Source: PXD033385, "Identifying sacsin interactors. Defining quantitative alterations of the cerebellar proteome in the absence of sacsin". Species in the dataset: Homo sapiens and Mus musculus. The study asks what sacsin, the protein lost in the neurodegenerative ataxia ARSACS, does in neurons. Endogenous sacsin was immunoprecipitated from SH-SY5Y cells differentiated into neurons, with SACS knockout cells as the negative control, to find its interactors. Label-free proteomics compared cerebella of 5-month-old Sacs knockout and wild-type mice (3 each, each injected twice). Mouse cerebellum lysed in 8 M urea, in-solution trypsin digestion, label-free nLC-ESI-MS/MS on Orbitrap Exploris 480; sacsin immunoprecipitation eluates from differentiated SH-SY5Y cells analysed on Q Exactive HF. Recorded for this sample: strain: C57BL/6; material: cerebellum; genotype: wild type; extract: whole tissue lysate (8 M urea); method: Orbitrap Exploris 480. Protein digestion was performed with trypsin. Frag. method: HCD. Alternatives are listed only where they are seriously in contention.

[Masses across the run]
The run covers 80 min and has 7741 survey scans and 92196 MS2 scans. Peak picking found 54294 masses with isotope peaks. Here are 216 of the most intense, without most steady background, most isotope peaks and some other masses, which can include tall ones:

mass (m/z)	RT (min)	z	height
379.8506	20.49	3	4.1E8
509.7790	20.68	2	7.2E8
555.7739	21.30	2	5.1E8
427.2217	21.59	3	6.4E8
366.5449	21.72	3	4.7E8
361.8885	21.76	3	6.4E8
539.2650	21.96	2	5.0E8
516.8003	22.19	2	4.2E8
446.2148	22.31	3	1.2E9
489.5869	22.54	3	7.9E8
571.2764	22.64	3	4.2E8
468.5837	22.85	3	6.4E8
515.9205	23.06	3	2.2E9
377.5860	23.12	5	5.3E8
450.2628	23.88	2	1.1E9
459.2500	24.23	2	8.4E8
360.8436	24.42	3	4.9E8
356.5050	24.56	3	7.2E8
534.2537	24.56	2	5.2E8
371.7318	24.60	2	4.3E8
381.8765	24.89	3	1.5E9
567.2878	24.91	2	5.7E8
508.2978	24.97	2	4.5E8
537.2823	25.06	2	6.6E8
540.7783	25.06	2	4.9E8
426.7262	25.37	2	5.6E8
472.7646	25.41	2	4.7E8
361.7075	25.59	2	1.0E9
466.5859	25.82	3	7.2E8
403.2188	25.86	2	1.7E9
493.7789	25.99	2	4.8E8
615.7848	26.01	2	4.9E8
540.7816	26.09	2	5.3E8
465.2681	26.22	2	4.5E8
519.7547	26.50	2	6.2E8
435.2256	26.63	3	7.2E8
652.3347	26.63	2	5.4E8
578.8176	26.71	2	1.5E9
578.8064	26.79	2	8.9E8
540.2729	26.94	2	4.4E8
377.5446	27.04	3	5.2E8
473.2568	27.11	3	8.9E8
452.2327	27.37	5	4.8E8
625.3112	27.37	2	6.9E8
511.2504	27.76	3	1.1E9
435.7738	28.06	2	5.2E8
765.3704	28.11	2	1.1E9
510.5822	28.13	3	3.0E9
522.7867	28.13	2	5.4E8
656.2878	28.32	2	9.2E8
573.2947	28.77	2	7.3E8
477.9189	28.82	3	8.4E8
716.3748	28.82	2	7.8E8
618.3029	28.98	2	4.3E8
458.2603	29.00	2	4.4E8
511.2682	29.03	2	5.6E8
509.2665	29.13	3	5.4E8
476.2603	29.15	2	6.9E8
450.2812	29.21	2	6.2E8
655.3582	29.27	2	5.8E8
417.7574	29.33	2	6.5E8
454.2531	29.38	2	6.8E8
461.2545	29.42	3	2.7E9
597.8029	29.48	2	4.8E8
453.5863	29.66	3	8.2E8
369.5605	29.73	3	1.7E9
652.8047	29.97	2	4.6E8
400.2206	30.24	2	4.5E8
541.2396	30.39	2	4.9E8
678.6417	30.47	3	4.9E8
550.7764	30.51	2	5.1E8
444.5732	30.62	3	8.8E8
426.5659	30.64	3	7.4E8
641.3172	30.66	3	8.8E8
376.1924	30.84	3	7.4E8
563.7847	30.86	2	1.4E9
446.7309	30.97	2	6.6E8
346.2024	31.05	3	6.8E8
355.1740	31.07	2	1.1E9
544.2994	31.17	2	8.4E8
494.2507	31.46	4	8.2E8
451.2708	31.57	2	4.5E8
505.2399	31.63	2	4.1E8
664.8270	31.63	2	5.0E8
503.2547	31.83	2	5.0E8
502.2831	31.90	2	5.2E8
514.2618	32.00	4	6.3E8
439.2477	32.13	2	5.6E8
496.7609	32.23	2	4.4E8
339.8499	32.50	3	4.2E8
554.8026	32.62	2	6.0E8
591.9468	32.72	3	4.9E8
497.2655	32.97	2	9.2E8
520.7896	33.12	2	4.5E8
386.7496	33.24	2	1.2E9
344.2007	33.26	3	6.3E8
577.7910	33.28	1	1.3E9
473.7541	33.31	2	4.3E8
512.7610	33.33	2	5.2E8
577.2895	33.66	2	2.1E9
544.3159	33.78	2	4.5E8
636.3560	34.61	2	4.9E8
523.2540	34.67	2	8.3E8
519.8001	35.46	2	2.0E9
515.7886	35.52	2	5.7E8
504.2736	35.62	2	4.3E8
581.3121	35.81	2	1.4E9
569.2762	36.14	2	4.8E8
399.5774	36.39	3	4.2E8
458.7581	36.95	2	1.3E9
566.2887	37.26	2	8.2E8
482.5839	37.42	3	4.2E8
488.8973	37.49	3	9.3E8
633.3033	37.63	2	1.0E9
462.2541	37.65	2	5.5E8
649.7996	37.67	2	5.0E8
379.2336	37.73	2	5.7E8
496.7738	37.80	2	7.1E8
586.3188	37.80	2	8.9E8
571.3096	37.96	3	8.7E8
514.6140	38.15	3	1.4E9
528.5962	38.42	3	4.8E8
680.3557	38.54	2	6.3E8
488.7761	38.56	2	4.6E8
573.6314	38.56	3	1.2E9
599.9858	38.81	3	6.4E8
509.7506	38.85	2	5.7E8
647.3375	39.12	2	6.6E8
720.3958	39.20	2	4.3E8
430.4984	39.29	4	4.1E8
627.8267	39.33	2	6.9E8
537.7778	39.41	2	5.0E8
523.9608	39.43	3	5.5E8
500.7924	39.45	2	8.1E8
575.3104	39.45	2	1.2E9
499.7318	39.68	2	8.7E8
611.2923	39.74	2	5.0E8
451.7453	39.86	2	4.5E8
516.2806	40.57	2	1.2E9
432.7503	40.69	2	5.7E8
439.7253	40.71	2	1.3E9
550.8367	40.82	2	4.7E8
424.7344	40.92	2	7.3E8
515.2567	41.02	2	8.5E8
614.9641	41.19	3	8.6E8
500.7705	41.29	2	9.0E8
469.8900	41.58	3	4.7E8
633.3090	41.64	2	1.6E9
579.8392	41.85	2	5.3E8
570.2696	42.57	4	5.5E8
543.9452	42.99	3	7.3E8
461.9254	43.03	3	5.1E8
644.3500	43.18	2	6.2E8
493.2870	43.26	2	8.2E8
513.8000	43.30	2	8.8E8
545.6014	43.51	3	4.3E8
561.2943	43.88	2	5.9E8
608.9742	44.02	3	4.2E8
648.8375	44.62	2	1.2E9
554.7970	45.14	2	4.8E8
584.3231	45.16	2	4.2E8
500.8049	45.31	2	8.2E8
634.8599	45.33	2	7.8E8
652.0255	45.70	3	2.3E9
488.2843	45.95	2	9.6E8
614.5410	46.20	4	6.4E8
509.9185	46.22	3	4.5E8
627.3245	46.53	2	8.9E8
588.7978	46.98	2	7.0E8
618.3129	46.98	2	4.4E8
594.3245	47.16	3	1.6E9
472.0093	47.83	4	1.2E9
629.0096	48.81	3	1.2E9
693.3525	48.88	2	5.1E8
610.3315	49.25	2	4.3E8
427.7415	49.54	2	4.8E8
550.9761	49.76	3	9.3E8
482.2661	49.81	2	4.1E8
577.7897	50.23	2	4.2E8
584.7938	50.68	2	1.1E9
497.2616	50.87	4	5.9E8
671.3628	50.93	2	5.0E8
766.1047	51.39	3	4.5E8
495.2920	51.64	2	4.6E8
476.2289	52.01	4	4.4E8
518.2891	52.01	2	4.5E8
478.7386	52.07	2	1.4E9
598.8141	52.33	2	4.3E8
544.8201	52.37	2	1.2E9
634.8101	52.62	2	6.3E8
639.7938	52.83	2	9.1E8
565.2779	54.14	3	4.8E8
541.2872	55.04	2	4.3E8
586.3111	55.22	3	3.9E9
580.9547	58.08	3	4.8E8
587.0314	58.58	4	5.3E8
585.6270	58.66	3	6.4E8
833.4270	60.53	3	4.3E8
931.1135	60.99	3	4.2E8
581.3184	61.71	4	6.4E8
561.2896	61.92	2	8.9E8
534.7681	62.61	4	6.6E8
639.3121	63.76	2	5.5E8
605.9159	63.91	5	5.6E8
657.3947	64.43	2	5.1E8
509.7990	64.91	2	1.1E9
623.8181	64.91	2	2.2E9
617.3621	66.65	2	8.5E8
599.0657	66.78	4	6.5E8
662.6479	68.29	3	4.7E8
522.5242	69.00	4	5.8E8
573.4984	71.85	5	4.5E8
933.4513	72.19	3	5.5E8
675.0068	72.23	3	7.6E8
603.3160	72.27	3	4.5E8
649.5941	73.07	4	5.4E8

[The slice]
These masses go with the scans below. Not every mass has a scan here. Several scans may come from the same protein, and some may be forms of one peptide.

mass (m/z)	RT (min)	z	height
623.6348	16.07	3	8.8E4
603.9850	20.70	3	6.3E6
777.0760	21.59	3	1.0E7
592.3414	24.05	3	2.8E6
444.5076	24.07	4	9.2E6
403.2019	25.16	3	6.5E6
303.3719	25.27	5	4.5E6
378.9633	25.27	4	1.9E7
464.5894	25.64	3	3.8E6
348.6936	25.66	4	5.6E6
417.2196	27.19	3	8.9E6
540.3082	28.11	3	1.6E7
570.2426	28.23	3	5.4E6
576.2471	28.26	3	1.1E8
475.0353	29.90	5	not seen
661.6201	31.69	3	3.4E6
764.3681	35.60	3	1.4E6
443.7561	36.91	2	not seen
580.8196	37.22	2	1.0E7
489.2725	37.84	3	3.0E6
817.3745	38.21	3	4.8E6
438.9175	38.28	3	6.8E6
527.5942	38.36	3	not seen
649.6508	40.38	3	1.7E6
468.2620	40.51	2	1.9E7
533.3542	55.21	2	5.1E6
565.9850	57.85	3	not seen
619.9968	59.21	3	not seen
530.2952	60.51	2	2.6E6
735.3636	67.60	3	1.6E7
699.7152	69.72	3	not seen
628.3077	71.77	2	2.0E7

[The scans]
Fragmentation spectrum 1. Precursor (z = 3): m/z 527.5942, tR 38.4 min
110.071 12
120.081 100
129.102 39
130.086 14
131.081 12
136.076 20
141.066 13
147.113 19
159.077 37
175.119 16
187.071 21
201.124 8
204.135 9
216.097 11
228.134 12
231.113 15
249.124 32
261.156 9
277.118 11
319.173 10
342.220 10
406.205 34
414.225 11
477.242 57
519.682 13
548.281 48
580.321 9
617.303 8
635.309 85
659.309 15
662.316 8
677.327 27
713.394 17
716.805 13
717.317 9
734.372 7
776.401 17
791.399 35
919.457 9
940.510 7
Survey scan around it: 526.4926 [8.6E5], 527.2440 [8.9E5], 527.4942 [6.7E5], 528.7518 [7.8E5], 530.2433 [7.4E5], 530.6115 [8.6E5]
Assignments: 175.119 is y1 +R, 319.173 is y3 +SG, 406.205 is y4 +S, 477.242 is y5 +A, 548.281 is y6 +A, 635.309 is y7 +S, 734.372 is y8 +V, 791.399 is y9 +G, 919.457 is y10 +Q, 187.071 is b2 +GE, 662.316 is b6, 617.303 is y7-H2O, 159.077 is a2, 216.097 is int. TN, 228.134 is int. NL, 231.113 is int. FT-H2O, 249.124 is int. FT, 277.118 is int. EF, 120.081 is Imm-F
Matches:
- GEFTNLQGVSAASSGR (near certain, 99%)
Source protein: Tripartite motif-containing protein 3 (Trim3, Q9R1R2)

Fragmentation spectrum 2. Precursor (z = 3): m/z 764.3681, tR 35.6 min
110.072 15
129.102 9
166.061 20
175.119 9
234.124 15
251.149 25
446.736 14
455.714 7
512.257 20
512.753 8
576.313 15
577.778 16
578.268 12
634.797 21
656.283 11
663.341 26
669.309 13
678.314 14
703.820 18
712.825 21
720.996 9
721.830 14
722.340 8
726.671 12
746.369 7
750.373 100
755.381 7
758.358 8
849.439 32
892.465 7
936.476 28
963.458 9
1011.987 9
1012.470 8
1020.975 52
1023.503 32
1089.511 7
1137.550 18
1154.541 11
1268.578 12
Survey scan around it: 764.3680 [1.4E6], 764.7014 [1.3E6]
Assignments: 175.119 is y1 +R, 576.313 is y6, 663.341 is y7 +S, 750.373 is y8 +S, 849.439 is y9 +V, 936.476 is y10 +S, 1137.550 is y12 +NS, 963.458 is y18^2, 1020.975 is y19^2 +D, 1089.511 is y20^2 +H, 726.671 is y20^3, 251.149 is b2 +IH, 892.465 is b7, 446.736 is b7^2, 1023.503 is b8 +M, 512.257 is b8^2, 1154.541 is b9 +M, 577.778 is b9^2, 1268.578 is b10 +N, 634.797 is b10^2, 678.314 is b11^2 +S, 721.830 is b12^2 +S, 1012.470 is y19-NH3^2, 669.309 is b11-H2O^2, 712.825 is b12-H2O^2, 758.358 is prec-H2O^3, 110.072 is Imm-H
Matches:
- IHDLREQMMNSSVSSGSGSLR (near certain, 99%)
Source protein: Disks large homolog 1 (Dlg1, Q811D0)

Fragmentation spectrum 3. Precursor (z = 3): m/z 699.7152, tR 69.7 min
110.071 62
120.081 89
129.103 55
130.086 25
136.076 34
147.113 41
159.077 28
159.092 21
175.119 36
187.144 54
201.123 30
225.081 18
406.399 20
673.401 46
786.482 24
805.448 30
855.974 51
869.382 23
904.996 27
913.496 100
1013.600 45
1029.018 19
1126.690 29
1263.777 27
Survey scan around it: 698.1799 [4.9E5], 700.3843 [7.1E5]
Assignments: 175.119 is y1 +R, 673.401 is y6, 786.482 is y7 +I, 1013.600 is y9 +NL, 1126.690 is y10 +L, 1263.777 is y11 +H, 805.448 is y15^2, 855.974 is y16^2 +T, 913.496 is y17^2 +D, 159.077 is b2 +TG, 904.996 is y17-NH3^2, 201.123 is int. IS, 110.071 is Imm-H
Matches:
- TGIDTSSTAHLNLISNLLAR (near certain, 99%)
Source protein: Protein DOP1B (Dop1b, Q3UHQ6)

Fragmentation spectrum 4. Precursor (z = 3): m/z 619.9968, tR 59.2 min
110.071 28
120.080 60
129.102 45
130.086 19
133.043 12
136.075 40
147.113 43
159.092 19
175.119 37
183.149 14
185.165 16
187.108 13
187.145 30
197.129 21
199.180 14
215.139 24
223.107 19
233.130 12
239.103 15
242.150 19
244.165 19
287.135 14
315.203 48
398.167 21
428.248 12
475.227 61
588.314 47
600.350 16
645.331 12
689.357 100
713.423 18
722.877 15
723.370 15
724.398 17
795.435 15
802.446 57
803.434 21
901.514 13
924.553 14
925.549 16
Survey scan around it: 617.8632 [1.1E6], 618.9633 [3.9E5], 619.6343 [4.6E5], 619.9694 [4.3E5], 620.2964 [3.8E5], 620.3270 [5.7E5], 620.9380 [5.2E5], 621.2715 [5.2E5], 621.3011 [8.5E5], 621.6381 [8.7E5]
Assignments: 147.113 is y1 +K, 315.203 is y3 +PA, 600.350 is y5 +WV, 242.150 is b2 +QI, 129.102 is y1-H2O, 130.086 is y1-NH3, 723.370 is b6-H2O, 136.075 is Imm-Y, 159.092 is Imm-W
Matches:
- QIIEEQSGPYIWVPAK (very likely, 90%)
Source protein: Disks large homolog 1 (Dlg1, Q811D0)

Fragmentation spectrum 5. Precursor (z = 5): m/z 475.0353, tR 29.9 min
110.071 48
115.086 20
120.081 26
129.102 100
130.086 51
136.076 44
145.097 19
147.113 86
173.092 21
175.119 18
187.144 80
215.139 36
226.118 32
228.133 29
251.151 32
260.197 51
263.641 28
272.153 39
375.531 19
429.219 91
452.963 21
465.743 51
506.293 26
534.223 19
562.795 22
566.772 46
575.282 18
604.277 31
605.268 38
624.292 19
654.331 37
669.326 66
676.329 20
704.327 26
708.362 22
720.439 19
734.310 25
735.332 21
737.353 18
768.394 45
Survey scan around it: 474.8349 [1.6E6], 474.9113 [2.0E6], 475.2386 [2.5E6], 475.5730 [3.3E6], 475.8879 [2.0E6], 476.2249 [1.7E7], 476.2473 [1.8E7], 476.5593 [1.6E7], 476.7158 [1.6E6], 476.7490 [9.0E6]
Assignments: 147.113 is y1 +K, 260.197 is y2 +L, 187.144 is y3^2 +L, 562.795 is y9^2, 375.531 is y9^3, 465.743 is b7^2, 566.772 is b9^2 +SD, 704.327 is b17^3, 129.102 is y1-H2O, 130.086 is y1-NH3, 110.071 is Imm-H, 136.076 is Imm-Y
Matches:
- LRREPYDSDNPQHEEMLLK as its M+1 isotope (likely, 80%)
- LRREPYDSDN[+0.9840]PQHEEMLLK (long shot, 10%)
A deamidated peptide is hard to tell from a heavier isotope of the unmodified one.
Source protein: ELMO domain-containing protein 1 (Elmod1, Q3V1U8)

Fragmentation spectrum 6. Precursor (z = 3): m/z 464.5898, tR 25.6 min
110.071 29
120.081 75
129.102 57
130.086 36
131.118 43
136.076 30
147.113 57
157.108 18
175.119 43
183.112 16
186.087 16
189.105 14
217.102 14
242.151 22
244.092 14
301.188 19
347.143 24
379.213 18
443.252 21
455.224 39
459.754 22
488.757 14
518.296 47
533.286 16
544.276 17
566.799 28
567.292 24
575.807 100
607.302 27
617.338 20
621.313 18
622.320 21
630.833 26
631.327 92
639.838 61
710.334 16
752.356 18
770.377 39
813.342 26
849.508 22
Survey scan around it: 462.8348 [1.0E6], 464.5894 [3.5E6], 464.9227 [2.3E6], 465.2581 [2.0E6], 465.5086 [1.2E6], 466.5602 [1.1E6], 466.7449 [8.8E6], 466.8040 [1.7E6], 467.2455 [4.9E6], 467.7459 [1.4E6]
Assignments: 147.113 is y1 +K, 849.508 is y7, 518.296 is y8^2 +W, 575.807 is y9^2 +D, 639.838 is y10^2 +Q, 242.151 is b2 +LQ, 129.102 is y1-H2O, 130.086 is y1-NH3, 566.799 is y9-H2O^2, 567.292 is y9-NH3^2, 630.833 is y10-H2O^2, 631.327 is y10-NH3^2, 244.092 is int. QD, 110.071 is Imm-H
Matches:
- LQDWALRQPHK (near certain, 99%)
Source protein: Guanidinoacetate N-methyltransferase (Gamt, O35969)

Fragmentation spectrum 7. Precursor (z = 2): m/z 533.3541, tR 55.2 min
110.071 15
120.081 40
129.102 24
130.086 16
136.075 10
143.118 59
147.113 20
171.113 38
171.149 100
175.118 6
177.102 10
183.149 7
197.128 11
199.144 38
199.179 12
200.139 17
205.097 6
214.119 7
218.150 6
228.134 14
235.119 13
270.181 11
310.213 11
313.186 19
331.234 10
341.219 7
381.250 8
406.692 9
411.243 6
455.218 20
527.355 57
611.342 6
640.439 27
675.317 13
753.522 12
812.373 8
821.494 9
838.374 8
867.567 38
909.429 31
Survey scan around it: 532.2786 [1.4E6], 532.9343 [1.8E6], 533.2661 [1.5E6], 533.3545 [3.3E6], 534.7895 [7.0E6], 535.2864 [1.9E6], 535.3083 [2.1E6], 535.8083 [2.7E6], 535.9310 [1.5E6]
Assignments: 147.113 is y1 +K, 218.150 is y2 +A, 331.234 is y3 +I, 527.355 is y5 +PV, 640.439 is y6 +I, 753.522 is y7 +I, 867.567 is y8 +N, 199.144 is b2 +VV, 313.186 is b3 +N, 129.102 is y1-H2O, 130.086 is y1-NH3, 200.139 is y2-H2O, 171.149 is a2, 197.128 is int. PV, 214.119 is int. VN, 228.134 is int. NI, 310.213 is int. IPV, 341.219 is int. NII, 381.250 is int. PVIA
Matches:
- VVNIIPVIAK (near certain, 99%)
Source protein: Neuronal-specific septin-3 (Septin3, Q9Z1S5)
Probably co-isolated: AVVVGFDPHFSYMK, 3+, precursor 532.93. Ions: 171.113 is b2, 270.181 is b3, 675.317 is y5, 812.373 is y6, 909.429 is y7

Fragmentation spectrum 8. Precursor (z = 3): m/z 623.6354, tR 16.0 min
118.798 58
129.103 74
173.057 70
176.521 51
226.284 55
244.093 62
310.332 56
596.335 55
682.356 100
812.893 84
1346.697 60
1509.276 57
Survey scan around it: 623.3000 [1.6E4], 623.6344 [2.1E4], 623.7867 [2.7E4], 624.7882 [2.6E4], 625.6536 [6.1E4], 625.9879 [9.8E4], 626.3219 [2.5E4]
Assignments: 682.356 is y13^2, 812.893 is y16^2 +SSS, 173.057 is b2 +DG, 244.093 is b3 +A, 129.103 is y1-H2O, 1346.697 is y13-NH3
Matches:
- DGASSSPAASEVPSRGQHK as its M+1 isotope (toss-up, 60%)
Source protein: Ubiquitin carboxyl-terminal hydrolase MINDY-2 (Mindy2, Q6PDI6), if the peptide is right

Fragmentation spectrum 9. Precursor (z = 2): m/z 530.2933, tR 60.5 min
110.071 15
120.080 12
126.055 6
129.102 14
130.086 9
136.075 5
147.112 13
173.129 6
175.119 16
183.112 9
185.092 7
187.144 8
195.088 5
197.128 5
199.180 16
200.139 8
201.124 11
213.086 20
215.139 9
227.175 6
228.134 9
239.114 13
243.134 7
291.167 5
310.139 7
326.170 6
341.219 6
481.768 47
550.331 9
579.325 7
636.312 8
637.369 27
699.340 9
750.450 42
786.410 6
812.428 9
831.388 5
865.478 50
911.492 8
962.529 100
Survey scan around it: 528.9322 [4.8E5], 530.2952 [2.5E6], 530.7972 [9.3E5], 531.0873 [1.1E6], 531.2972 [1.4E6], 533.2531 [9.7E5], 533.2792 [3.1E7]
Assignments: no assignments
Matches: no reliable match

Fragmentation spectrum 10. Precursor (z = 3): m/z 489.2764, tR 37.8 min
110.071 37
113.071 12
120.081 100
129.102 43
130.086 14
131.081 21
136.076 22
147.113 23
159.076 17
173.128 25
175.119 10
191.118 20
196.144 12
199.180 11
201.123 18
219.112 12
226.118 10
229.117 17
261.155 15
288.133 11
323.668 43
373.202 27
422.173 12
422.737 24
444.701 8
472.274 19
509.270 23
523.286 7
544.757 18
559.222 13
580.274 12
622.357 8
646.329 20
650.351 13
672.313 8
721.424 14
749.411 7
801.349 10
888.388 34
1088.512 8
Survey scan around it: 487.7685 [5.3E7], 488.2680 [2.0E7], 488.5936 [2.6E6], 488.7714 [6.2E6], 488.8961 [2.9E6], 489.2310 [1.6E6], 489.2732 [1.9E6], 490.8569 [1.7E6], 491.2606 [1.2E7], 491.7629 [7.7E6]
Assignments: 147.113 is y1 +K, 261.155 is y2 +N, 131.081 is y2^2, 523.286 is y4 +YV, 622.357 is y5 +V, 721.424 is y6 +V, 509.270 is b5, 646.329 is b6 +H, 323.668 is b6^2, 373.202 is b7^2 +V, 422.737 is b8^2 +V, 472.274 is b9^2 +V, 129.102 is y1-H2O, 130.086 is y1-NH3, 110.071 is Imm-H, 136.076 is Imm-Y
Matches:
- QIGVE[-18.0106]HVVVYVNK (likely, 80%)
Source protein: Elongation factor Tu, mitochondrial (Tufm, Q8BFR5), if the peptide is right

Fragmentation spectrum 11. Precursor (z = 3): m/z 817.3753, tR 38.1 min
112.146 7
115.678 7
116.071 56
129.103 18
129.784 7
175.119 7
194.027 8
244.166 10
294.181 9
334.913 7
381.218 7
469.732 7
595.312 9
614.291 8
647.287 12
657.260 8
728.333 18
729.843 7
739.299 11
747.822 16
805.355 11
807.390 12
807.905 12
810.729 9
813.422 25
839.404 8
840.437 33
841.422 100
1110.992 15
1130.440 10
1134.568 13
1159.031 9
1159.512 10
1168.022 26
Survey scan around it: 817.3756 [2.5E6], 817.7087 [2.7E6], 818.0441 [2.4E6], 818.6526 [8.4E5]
Assignments: 116.071 is y1 +P, 1130.440 is y10, 805.355 is y15^2, 614.291 is b5, 728.333 is b7 +GG, 841.422 is b8 +L, 469.732 is b9^2 +P, 1134.568 is b11 +PV, 1110.992 is b21^2, 1168.022 is b22^2 +N, 747.822 is y14-H2O^2, 1159.031 is b22-H2O^2, 1159.512 is b22-NH3^2, 813.422 is a8, 294.181 is int. PPV, 595.312 is int. PPVSVD
Matches:
- RLNDN[+0.9840]GGLPPVSVDTEESHDSNP (likely, 75%)
- RLN[+0.9840]DNGGLPPVSVDTEESHDSNP (long shot, 10%)
The site of the modification is ambiguous.
Source protein: Neuronal-specific septin-3 (Septin3, Q9Z1S5)

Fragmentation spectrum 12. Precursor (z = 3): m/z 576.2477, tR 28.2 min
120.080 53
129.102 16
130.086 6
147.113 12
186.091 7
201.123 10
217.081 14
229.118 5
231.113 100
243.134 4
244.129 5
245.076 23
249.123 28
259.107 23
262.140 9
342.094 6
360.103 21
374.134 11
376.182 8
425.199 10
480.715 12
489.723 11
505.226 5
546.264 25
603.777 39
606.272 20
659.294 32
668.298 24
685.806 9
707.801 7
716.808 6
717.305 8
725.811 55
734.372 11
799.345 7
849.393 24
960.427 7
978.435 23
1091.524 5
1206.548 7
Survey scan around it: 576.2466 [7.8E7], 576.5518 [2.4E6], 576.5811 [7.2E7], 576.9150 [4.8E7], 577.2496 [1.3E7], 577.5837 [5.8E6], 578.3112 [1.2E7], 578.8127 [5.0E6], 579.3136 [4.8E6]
Assignments: 147.113 is y1 +K, 262.140 is y2 +D, 376.182 is y3 +N, 505.226 is y4 +E, 606.272 is y5 +T, 734.372 is y6 +K, 849.393 is y7 +D, 425.199 is y7^2, 978.435 is y8 +E, 489.723 is y8^2, 1091.524 is y9 +L, 546.264 is y9^2, 1206.548 is y10 +D, 603.777 is y10^2, 668.298 is y11^2 +E, 725.811 is y12^2 +D, 799.345 is y13^2 +F, 129.102 is y1-H2O, 130.086 is y1-NH3, 244.129 is y2-H2O, 960.427 is y8-H2O, 480.715 is y8-H2O^2, 659.294 is y11-H2O^2, 716.808 is y12-H2O^2, 717.305 is y12-NH3^2, 259.107 is b2-H2O, 374.134 is b3-H2O, 249.123 is a2, 201.123 is int. DL-CO, 217.081 is int. DE-CO, 229.118 is int. DL, 243.134 is int. LE, 245.076 is int. DE, 342.094 is int. DED-H2O, 360.103 is int. DED, 120.080 is Imm-F
Matches:
- EFDEDLEDKTENDK (near certain, 99%)
Source protein: Neuronal-specific septin-3 (Septin3, Q9Z1S5)

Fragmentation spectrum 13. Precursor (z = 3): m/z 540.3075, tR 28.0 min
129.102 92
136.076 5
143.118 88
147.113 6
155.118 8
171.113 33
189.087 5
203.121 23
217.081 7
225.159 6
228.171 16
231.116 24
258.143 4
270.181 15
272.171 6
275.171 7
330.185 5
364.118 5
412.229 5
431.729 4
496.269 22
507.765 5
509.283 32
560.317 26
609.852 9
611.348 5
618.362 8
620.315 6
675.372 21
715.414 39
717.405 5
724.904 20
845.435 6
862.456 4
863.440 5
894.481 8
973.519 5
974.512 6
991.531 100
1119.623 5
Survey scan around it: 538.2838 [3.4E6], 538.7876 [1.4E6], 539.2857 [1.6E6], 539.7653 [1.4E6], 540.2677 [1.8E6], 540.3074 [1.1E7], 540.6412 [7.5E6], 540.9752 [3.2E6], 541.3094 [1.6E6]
Assignments: 147.113 is y1 +K, 275.171 is y2 +Q, 412.229 is y3 +H, 509.283 is y4 +P, 894.481 is y8, 991.531 is y9 +P, 496.269 is y9^2, 1119.623 is y10 +K, 560.317 is y10^2, 609.852 is y11^2 +V, 675.372 is y12^2 +M, 724.904 is y13^2 +V, 171.113 is b2 +GL, 270.181 is b3 +V, 129.102 is y1-H2O, 258.143 is y2-NH3, 620.315 is y5-NH3, 973.519 is y9-H2O, 974.512 is y9-NH3, 143.118 is a2, 203.121 is int. VM-CO, 228.171 is int. VK, 231.116 is int. VM, 330.185 is int. VMV
Matches:
- GLVMVKPGSIQPHQK (near certain, 99%)
Source protein: Elongation factor Tu, mitochondrial (Tufm, Q8BFR5)

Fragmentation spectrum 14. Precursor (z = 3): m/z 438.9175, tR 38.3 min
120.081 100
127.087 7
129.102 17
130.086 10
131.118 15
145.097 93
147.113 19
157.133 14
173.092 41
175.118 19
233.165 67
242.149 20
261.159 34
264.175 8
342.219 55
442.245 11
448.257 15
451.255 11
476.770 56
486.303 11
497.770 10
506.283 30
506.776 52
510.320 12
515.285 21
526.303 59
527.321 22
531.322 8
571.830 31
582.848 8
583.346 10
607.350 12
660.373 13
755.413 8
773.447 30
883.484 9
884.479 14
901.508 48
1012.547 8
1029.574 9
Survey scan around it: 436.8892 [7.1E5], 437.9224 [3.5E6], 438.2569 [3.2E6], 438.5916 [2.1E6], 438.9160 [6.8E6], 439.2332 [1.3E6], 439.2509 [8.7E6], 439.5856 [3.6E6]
Assignments: 147.113 is y1 +K, 531.322 is y4 +RID, 660.373 is y5 +E, 773.447 is y6 +L, 901.508 is y7 +Q, 451.255 is y7^2, 1029.574 is y8 +Q, 515.285 is y8^2, 571.830 is y9^2 +L, 607.350 is y10^2 +A, 173.092 is b2 +TA, 129.102 is y1-H2O, 130.086 is y1-NH3, 883.484 is y7-H2O, 884.479 is y7-NH3, 442.245 is y7-H2O^2, 1012.547 is y8-NH3, 506.283 is y8-H2O^2, 506.776 is y8-NH3^2, 145.097 is a2, 242.149 is int. LQ
Matches:
- TALQQLERIDK (near certain, 99%)
Source protein: Dual specificity calcium/calmodulin-dependent 3',5'-cyclic nucleotide phosphodiesterase 1B (Pde1b, Q01065)

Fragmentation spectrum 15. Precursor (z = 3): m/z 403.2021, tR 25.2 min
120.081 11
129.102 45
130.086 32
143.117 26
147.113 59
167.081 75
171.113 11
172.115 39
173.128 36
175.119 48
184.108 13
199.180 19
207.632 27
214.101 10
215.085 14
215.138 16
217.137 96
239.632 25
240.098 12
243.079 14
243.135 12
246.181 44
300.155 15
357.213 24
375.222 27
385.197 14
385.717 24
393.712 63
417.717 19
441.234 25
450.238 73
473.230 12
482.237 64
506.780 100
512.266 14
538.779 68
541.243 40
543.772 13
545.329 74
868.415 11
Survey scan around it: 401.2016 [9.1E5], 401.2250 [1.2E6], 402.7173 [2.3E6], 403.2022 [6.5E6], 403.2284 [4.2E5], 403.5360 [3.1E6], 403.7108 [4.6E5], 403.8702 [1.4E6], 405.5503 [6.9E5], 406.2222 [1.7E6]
Assignments: 175.119 is y1 +R, 239.632 is y3^2 +M[+15.9949]R, 417.717 is y6^2 +QLD, 482.237 is y7^2 +E, 538.779 is y8^2 +L, 207.632 is y3-CH4SO^2, 385.717 is y6-CH4SO^2, 450.238 is y7-CH4SO^2, 473.230 is y7-H2O^2, 506.780 is y8-CH4SO^2, 217.137 is a2
Matches:
- MLEQLDM[+15.9949]RR (near certain, 99%)
Source protein: Spliceosome RNA helicase Ddx39b (Ddx39b, Q9Z1N5) (or a close relative)

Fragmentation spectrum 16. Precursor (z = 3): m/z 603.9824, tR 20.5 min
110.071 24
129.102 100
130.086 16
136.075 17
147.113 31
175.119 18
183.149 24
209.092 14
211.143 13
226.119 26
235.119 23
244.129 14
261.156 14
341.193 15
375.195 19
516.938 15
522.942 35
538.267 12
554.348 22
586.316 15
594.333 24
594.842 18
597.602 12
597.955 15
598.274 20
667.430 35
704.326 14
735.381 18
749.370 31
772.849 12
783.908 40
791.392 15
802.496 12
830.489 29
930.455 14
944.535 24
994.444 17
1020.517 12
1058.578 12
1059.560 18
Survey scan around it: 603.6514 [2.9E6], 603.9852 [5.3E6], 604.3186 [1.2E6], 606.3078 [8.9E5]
Assignments: 147.113 is y1 +K, 341.193 is y3 +HG, 749.370 is y7, 375.195 is y7^2, 1020.517 is y10 +GTI, 783.908 is y15^2, 522.942 is y15^3, 244.129 is b2 +DK, 735.381 is b14^2, 129.102 is y1-H2O, 130.086 is y1-NH3, 538.267 is y5-NH3, 226.119 is b2-H2O, 110.071 is Imm-H
Matches:
- DKPHVNVGTIGHVDHGK (very likely, 90%)
Source protein: Elongation factor Tu, mitochondrial (Tufm, Q8BFR5)

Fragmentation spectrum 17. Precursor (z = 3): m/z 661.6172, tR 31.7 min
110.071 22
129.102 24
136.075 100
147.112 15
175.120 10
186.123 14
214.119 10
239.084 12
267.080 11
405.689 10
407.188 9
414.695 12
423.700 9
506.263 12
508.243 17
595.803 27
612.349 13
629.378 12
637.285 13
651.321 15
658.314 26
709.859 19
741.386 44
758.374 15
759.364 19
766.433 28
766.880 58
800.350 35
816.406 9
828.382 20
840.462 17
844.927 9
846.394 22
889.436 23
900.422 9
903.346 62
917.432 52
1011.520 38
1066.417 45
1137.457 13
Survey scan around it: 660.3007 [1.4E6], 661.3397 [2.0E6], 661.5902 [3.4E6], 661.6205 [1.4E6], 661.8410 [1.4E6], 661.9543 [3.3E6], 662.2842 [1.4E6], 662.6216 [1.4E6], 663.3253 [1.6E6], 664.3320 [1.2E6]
Assignments: 147.112 is y1 +K, 508.243 is y4 +TME, 637.285 is y5 +E, 800.350 is y6 +Y, 1066.417 is y8 +YC, 1137.457 is y9 +A, 658.314 is b6, 759.364 is b7 +T, 846.394 is b8 +S, 423.700 is b8^2, 917.432 is b9 +A, 129.102 is y1-H2O, 828.382 is b8-H2O, 414.695 is b8-H2O^2, 889.436 is a9, 239.084 is int. YC-CO, 267.080 is int. YC, 136.075 is Imm-Y
Matches:
- TTRSPDTSAYCYETMEK (near certain, 99%)
Source protein: Microtubule-associated protein 1B (Map1b, P14873)

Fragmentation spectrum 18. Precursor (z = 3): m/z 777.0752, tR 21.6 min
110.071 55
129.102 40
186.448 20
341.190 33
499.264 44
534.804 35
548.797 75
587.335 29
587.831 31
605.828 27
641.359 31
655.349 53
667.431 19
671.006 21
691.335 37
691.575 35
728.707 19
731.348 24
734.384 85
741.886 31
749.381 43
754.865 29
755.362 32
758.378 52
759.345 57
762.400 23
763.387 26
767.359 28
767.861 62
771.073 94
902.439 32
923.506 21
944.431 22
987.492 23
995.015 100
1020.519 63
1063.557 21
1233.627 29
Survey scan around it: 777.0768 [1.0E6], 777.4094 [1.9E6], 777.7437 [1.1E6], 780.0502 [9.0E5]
Against scan 16, the neutral mass is about 519.28 Da heavier. The peaks in common include scan 16's y3, y7 and y10. Shifted by that mass, divided by the ion's charge: scan 16's b14^2 to 995.015 (b18^2 here).
Assignments: 341.190 is y3 +HGK, 749.381 is y7, 1020.519 is y10 +GTI, 1233.627 is y12 +NV, 499.264 is b8^2, 548.797 is b9^2 +V, 605.828 is b10^2 +N, 655.349 is b11^2 +V, 734.384 is b13^2 +GT, 995.015 is b18^2, 1063.557 is b19^2 +H, 129.102 is y1-H2O, 731.348 is y7-H2O, 771.073 is prec-H2O^3, 110.071 is Imm-H
Matches:
- TYVRDKPHVNVGTIGHVDHGK (very likely, 90%)
Source protein: Elongation factor Tu, mitochondrial (Tufm, Q8BFR5)

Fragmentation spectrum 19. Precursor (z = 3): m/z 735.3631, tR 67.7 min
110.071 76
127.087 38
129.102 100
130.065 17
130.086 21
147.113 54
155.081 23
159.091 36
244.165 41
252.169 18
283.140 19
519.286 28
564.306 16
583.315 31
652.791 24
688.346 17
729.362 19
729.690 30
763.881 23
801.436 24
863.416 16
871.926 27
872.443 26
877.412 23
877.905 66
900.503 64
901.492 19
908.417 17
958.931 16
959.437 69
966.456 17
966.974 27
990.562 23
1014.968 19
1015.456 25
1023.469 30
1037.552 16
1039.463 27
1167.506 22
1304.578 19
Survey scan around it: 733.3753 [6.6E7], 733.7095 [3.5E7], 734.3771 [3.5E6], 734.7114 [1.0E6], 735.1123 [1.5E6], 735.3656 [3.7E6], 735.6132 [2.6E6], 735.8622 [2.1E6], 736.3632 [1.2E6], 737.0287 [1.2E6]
Assignments: 147.113 is y1 +K, 908.417 is y7, 1039.463 is y8 +M, 1167.506 is y9 +Q, 1304.578 is y10 +H, 652.791 is y10^2, 688.346 is b5, 801.436 is b6 +L, 900.503 is b7 +V, 1037.552 is b8 +H, 519.286 is b8^2, 583.315 is b9^2 +Q, 763.881 is b12^2 +MTE, 871.926 is b14^2 +LC, 129.102 is y1-H2O, 130.086 is y1-NH3, 863.416 is b14-NH3^2, 729.362 is prec-H2O^3, 729.690 is prec-NH3^3, 110.071 is Imm-H, 159.091 is Imm-W
Matches:
- QRFQQLVHQMTELCWEK (near certain, 99%)
Source protein: Mitochondrial import inner membrane translocase subunit Tim8 A (Timm8a1, Q9WVA2) (or a close relative)

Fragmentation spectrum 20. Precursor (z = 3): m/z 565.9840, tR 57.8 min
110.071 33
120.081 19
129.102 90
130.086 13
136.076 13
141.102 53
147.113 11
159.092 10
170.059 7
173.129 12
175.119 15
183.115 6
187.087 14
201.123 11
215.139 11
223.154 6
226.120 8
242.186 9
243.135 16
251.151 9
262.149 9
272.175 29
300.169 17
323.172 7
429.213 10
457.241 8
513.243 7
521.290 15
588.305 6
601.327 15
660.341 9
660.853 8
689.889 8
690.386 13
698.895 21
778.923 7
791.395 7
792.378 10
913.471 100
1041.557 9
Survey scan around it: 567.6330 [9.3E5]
Assignments: 175.119 is y1 +R, 262.149 is y2 +S, 601.327 is y5 +PLE, 913.471 is y8 +PNT, 457.241 is y8^2, 1041.557 is y9 +K, 521.290 is y9^2, 698.895 is y12^2 +ELL, 300.169 is b2 +LW, 429.213 is b3 +E, 689.889 is y12-H2O^2, 690.386 is y12-NH3^2, 272.175 is a2, 215.139 is int. EL-CO, 242.186 is int. LK, 243.135 is int. EL, 159.092 is Imm-W
Matches:
- LWELLKPNTPLESR (near certain, 99%)
Source protein: ELMO domain-containing protein 1 (Elmod1, Q3V1U8)

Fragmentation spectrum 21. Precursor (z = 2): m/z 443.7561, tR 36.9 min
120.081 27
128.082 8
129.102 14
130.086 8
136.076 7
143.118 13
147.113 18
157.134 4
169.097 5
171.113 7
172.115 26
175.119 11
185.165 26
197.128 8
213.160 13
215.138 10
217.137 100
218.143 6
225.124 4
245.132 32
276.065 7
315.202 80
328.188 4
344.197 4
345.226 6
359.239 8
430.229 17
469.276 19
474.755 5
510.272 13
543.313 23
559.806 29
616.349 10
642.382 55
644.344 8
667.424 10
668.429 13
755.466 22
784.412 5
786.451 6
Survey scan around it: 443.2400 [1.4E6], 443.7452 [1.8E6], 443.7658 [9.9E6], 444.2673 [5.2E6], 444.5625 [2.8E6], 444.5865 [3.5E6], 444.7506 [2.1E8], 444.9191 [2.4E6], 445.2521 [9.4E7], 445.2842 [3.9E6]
Assignments: 147.113 is y1 +K, 315.202 is y3 +PA, 430.229 is y4 +D, 543.313 is y5 +I, 642.382 is y6 +V, 755.466 is y7 +L, 245.132 is b2 +ML, 344.197 is b3 +V, 129.102 is y1-H2O, 130.086 is y1-NH3, 217.137 is a2, 169.097 is int. PA, 185.165 is int. LV-CO, 213.160 is int. LV, 328.188 is int. VID
Matches:
- MLVIDPAK (near certain, 99%)
Source protein: Mitogen-activated protein kinase 10 (MAPK10, P53779, Homo sapiens)

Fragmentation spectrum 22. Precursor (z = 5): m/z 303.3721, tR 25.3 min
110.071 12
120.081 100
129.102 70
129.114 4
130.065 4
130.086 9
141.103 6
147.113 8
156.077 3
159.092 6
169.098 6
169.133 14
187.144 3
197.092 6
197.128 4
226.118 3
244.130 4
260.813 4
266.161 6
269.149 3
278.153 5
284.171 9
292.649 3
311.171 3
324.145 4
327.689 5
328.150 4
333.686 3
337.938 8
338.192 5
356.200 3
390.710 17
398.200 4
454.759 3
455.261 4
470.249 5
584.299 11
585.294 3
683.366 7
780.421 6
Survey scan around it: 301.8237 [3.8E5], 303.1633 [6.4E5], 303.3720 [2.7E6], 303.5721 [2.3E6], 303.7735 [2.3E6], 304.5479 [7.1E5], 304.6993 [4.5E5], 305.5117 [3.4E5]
Assignments: 147.113 is y1 +K, 284.171 is y2 +H, 470.249 is y3 +W, 584.299 is y4 +N, 292.649 is y4^2, 683.366 is y5 +V, 780.421 is y6 +P, 390.710 is y6^2, 260.813 is y6^3, 454.759 is y7^2 +K, 129.102 is y1-H2O, 130.086 is y1-NH3, 266.161 is y2-H2O, 169.133 is int. PV-CO, 197.128 is int. PV, 244.130 is int. KD, 311.171 is int. PVN, 324.145 is int. WH, 110.071 is Imm-H, 120.081 is Imm-F, 159.092 is Imm-W
Matches:
- FKDTIKPVNWHK (near certain, 99%)
Source protein: Cell cycle control protein 50A (Tmem30a, Q8VEK0)

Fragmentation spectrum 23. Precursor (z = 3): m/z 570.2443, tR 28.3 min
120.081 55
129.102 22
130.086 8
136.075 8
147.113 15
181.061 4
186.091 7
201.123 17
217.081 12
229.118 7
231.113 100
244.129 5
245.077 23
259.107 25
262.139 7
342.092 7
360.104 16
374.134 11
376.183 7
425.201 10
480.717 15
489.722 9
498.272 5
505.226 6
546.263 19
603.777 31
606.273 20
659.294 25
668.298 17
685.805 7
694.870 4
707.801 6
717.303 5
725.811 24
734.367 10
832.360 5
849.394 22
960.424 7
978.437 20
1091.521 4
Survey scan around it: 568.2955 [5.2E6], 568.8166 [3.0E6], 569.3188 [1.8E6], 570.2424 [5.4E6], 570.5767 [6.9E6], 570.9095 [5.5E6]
Relative to scan 12, this peptide measures about 18.01 Da lighter. Shared peaks include that scan's y7^2, y8, y8^2, y9, y9^2, y10^2, y11^2 and y12^2.
Assignments: 147.113 is y1 +K, 262.139 is y2 +D, 376.183 is y3 +N, 505.226 is y4 +E, 606.273 is y5 +T, 734.367 is y6 +K, 849.394 is y7 +D, 425.201 is y7^2, 978.437 is y8 +E, 489.722 is y8^2, 1091.521 is y9 +L, 546.263 is y9^2, 603.777 is y10^2 +D, 668.298 is y11^2 +E, 725.811 is y12^2 +D, 259.107 is b2 +[-18.0106]-EF, 374.134 is b3 +D, 129.102 is y1-H2O, 130.086 is y1-NH3, 244.129 is y2-H2O, 832.360 is y7-NH3, 960.424 is y8-H2O, 480.717 is y8-H2O^2, 659.294 is y11-H2O^2, 717.303 is y12-NH3^2, 231.113 is a2, 201.123 is int. DL-CO, 217.081 is int. DE-CO, 229.118 is int. DL, 245.077 is int. DE, 342.092 is int. DED-H2O, 360.104 is int. DED, 120.081 is Imm-F
Matches:
- [-18.0106]-EFDEDLEDKTENDK (likely, 75%)
Source protein: Neuronal-specific septin-3 (Septin3, Q9Z1S5), if the peptide is right

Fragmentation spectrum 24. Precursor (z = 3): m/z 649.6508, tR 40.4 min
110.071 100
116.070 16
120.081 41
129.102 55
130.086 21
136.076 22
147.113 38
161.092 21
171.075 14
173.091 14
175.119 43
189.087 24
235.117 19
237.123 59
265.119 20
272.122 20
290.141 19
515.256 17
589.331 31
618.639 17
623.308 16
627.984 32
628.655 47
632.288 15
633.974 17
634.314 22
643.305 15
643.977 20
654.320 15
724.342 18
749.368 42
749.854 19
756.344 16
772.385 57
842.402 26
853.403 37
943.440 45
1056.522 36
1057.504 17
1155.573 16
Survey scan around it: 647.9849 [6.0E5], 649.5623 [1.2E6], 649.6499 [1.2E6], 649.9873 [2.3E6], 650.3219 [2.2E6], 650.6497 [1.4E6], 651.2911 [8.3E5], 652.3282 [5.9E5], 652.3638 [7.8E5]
Assignments: 147.113 is y1 +K, 943.440 is y9, 1056.522 is y10 +L, 772.385 is y15^2, 189.087 is b2 +ST, 129.102 is y1-H2O, 130.086 is y1-NH3, 171.075 is b2-H2O, 272.122 is b3-H2O, 161.092 is a2, 643.977 is prec-NH3^3, 110.071 is Imm-H, 120.081 is Imm-F
Matches:
- STTNPGSFVLTGMHNGQAK (very likely, 90%)
Source protein: SHC-transforming protein 3 (Shc3, Q61120)

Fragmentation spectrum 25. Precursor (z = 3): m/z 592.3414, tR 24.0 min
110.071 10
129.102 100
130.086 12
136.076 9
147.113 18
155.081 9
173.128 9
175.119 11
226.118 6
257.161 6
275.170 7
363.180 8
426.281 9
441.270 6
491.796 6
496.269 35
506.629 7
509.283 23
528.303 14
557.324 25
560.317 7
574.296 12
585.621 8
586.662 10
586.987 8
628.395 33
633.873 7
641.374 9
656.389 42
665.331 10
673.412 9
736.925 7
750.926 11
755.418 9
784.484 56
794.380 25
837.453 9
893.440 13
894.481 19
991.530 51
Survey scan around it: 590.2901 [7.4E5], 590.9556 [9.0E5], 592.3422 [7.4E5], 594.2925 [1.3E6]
Compared with scan 13, this peptide measures about 156.10 Da heavier. Shared peaks include scan 13's y1, y2, y4, y8, y9, y9^2 and y10^2. Moved by the same mass: that scan's b3 to 426.281 (b4 here).
Assignments: 147.113 is y1 +K, 275.170 is y2 +Q, 509.283 is y4 +PH, 837.453 is y7 +SIQ, 894.481 is y8 +G, 991.530 is y9 +P, 496.269 is y9^2, 560.317 is y10^2 +K, 426.281 is b4, 557.324 is b5 +M, 656.389 is b6 +V, 784.484 is b7 +K, 441.270 is b8^2 +P, 633.873 is b12^2, 750.926 is b14^2 +PH, 129.102 is y1-H2O, 130.086 is y1-NH3, 257.161 is y2-H2O, 628.395 is a6, 586.662 is prec-NH3^3, 155.081 is int. PG, 226.118 is int. QP, 110.071 is Imm-H
Matches:
- RGLVMVKPGSIQPHQK (near certain, 99%)
Source protein: Elongation factor Tu, mitochondrial (Tufm, Q8BFR5)

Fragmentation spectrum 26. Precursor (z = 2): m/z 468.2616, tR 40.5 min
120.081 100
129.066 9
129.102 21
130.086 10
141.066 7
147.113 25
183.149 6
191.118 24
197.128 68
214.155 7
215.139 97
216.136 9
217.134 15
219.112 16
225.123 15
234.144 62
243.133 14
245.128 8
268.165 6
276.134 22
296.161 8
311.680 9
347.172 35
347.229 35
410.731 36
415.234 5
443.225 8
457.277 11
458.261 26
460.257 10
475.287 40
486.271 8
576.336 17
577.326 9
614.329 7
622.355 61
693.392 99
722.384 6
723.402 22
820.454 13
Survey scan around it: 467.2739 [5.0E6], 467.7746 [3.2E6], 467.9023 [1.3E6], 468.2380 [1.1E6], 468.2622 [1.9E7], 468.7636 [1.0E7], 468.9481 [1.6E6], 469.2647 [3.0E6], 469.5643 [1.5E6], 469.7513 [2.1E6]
Assignments: 147.113 is y1 +K, 234.144 is y2 +S, 347.229 is y3 +I, 475.287 is y4 +Q, 622.355 is y5 +F, 311.680 is y5^2, 693.392 is y6 +A, 243.133 is b2 +EL, 129.102 is y1-H2O, 130.086 is y1-NH3, 216.136 is y2-H2O, 457.277 is y4-H2O, 458.261 is y4-NH3, 225.123 is b2-H2O, 296.161 is b3-H2O, 443.225 is b4-H2O, 215.139 is a2, 191.118 is int. AF-CO, 219.112 is int. AF, 276.134 is int. FQ, 347.172 is int. AFQ, 460.257 is int. LAFQ, 120.081 is Imm-F
Matches:
- ELAFQISK (likely, 70%)
- ELAFQLSK (long shot, 30%)
I/L variants: identical fragment masses.
Source protein: Spliceosome RNA helicase Ddx39b (Ddx39b, Q9Z1N5) (or a close relative)

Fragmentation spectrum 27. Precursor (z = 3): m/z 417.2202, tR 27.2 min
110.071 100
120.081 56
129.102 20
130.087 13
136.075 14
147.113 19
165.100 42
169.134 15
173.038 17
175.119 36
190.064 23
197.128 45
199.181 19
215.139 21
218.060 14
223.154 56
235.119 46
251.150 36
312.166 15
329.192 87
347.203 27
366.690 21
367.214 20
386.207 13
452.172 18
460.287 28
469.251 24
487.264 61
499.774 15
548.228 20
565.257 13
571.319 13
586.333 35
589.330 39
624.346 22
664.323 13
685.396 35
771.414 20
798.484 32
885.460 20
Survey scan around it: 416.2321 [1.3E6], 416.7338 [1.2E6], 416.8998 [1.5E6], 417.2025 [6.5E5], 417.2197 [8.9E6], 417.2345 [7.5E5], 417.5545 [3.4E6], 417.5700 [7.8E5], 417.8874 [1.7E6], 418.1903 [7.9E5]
Assignments: 175.119 is y1 +R, 329.192 is y3 +PG, 165.100 is y3^2, 487.264 is y5 +GT, 586.333 is y6 +V, 685.396 is y7 +V, 798.484 is y8 +I, 218.060 is b2 +NC, 452.172 is b4 +PH, 565.257 is b5 +I, 664.323 is b6 +V, 312.166 is y3-NH3, 469.251 is y5-H2O, 548.228 is b5-NH3, 190.064 is a2, 223.154 is int. HI-CO, 235.119 is int. PH, 251.150 is int. HI, 110.071 is Imm-H
Matches:
- NCPHIVVGTPGR (near certain, 99%)
Source protein: Spliceosome RNA helicase Ddx39b (Ddx39b, Q9Z1N5)

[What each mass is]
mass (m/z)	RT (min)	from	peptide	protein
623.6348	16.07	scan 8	DGASSSPAASEVPSRGQHK as its M+1 isotope (uncertain)	Mindy2, if the peptide is right
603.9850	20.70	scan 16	DKPHVNVGTIGHVDHGK	Tufm
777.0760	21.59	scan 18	TYVRDKPHVNVGTIGHVDHGK	Tufm
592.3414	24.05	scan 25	RGLVMVKPGSIQPHQK	Tufm
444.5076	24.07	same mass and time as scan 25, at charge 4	RGLVMVKPGSIQPHQK	Tufm
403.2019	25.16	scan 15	MLEQLDM[+15.9949]RR	Ddx39b (or a close relative)
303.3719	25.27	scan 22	FKDTIKPVNWHK	Tmem30a
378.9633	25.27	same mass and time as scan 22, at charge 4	FKDTIKPVNWHK	Tmem30a
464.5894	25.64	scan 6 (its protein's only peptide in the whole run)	LQDWALRQPHK	Gamt (rests on one peptide)
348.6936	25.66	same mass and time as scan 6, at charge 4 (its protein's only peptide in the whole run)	LQDWALRQPHK	Gamt (rests on one peptide)
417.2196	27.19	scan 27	NCPHIVVGTPGR	Ddx39b
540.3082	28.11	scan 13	GLVMVKPGSIQPHQK	Tufm
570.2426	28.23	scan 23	[-18.0106]-EFDEDLEDKTENDK (uncertain)	Septin3, if the peptide is right
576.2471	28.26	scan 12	EFDEDLEDKTENDK	Septin3
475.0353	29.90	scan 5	LRREPYDSDNPQHEEMLLK as its M+1 isotope (uncertain)	Elmod1
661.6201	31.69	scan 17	TTRSPDTSAYCYETMEK	Map1b
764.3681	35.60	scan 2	IHDLREQMMNSSVSSGSGSLR	Dlg1
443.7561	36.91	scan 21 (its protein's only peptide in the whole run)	MLVIDPAK	MAPK10 (rests on one peptide)
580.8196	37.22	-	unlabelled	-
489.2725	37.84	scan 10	QIGVE[-18.0106]HVVVYVNK (uncertain)	Tufm, if the peptide is right
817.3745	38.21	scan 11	RLNDN[+0.9840]GGLPPVSVDTEESHDSNP (site uncertain)	Septin3
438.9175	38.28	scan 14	TALQQLERIDK	Pde1b
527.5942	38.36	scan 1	GEFTNLQGVSAASSGR	Trim3
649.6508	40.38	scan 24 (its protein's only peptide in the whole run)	STTNPGSFVLTGMHNGQAK	Shc3 (rests on one peptide)
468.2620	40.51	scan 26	ELAFQISK (I or L uncertain)	Ddx39b (or a close relative)
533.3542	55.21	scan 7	VVNIIPVIAK	Septin3
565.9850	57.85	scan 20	LWELLKPNTPLESR	Elmod1
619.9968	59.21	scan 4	QIIEEQSGPYIWVPAK	Dlg1
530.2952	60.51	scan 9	unlabelled	-
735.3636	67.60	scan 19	QRFQQLVHQMTELCWEK	Timm8a1 (or a close relative)
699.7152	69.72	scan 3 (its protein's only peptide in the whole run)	TGIDTSSTAHLNLISNLLAR	Dop1b (rests on one peptide)
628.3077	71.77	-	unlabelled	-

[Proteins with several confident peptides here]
- Scans 2 and 4: 2 peptides of Disks large homolog 1 (Dlg1, Q811D0). These scans cover residues 557-577 and 887-902 of its 905 residues.
- Scans 5 and 20: 2 peptides of ELMO domain-containing protein 1 (Elmod1, Q3V1U8). These scans cover residues 122-154 of its 326 residues.
- Scans 7, 11 and 12: 3 peptides of Neuronal-specific septin-3 (Septin3, Q9Z1S5). These scans cover residues 199-208, 240-253 and 328-350 of its 350 residues. Scan 23 may belong here too.
- Scans 13, 16, 18 and 25: 4 peptides of Elongation factor Tu, mitochondrial (Tufm, Q8BFR5). These scans cover residues 50-70 and 336-351 of its 452 residues. Scan 10 may belong here too.
- Scans 15, 26 and 27: 3 peptides of Spliceosome RNA helicase Ddx39b (Ddx39b, Q9Z1N5). These scans cover residues 124-131, 164-175 and 201-209 of its 428 residues. 2 of the peptides could also come from a close relative.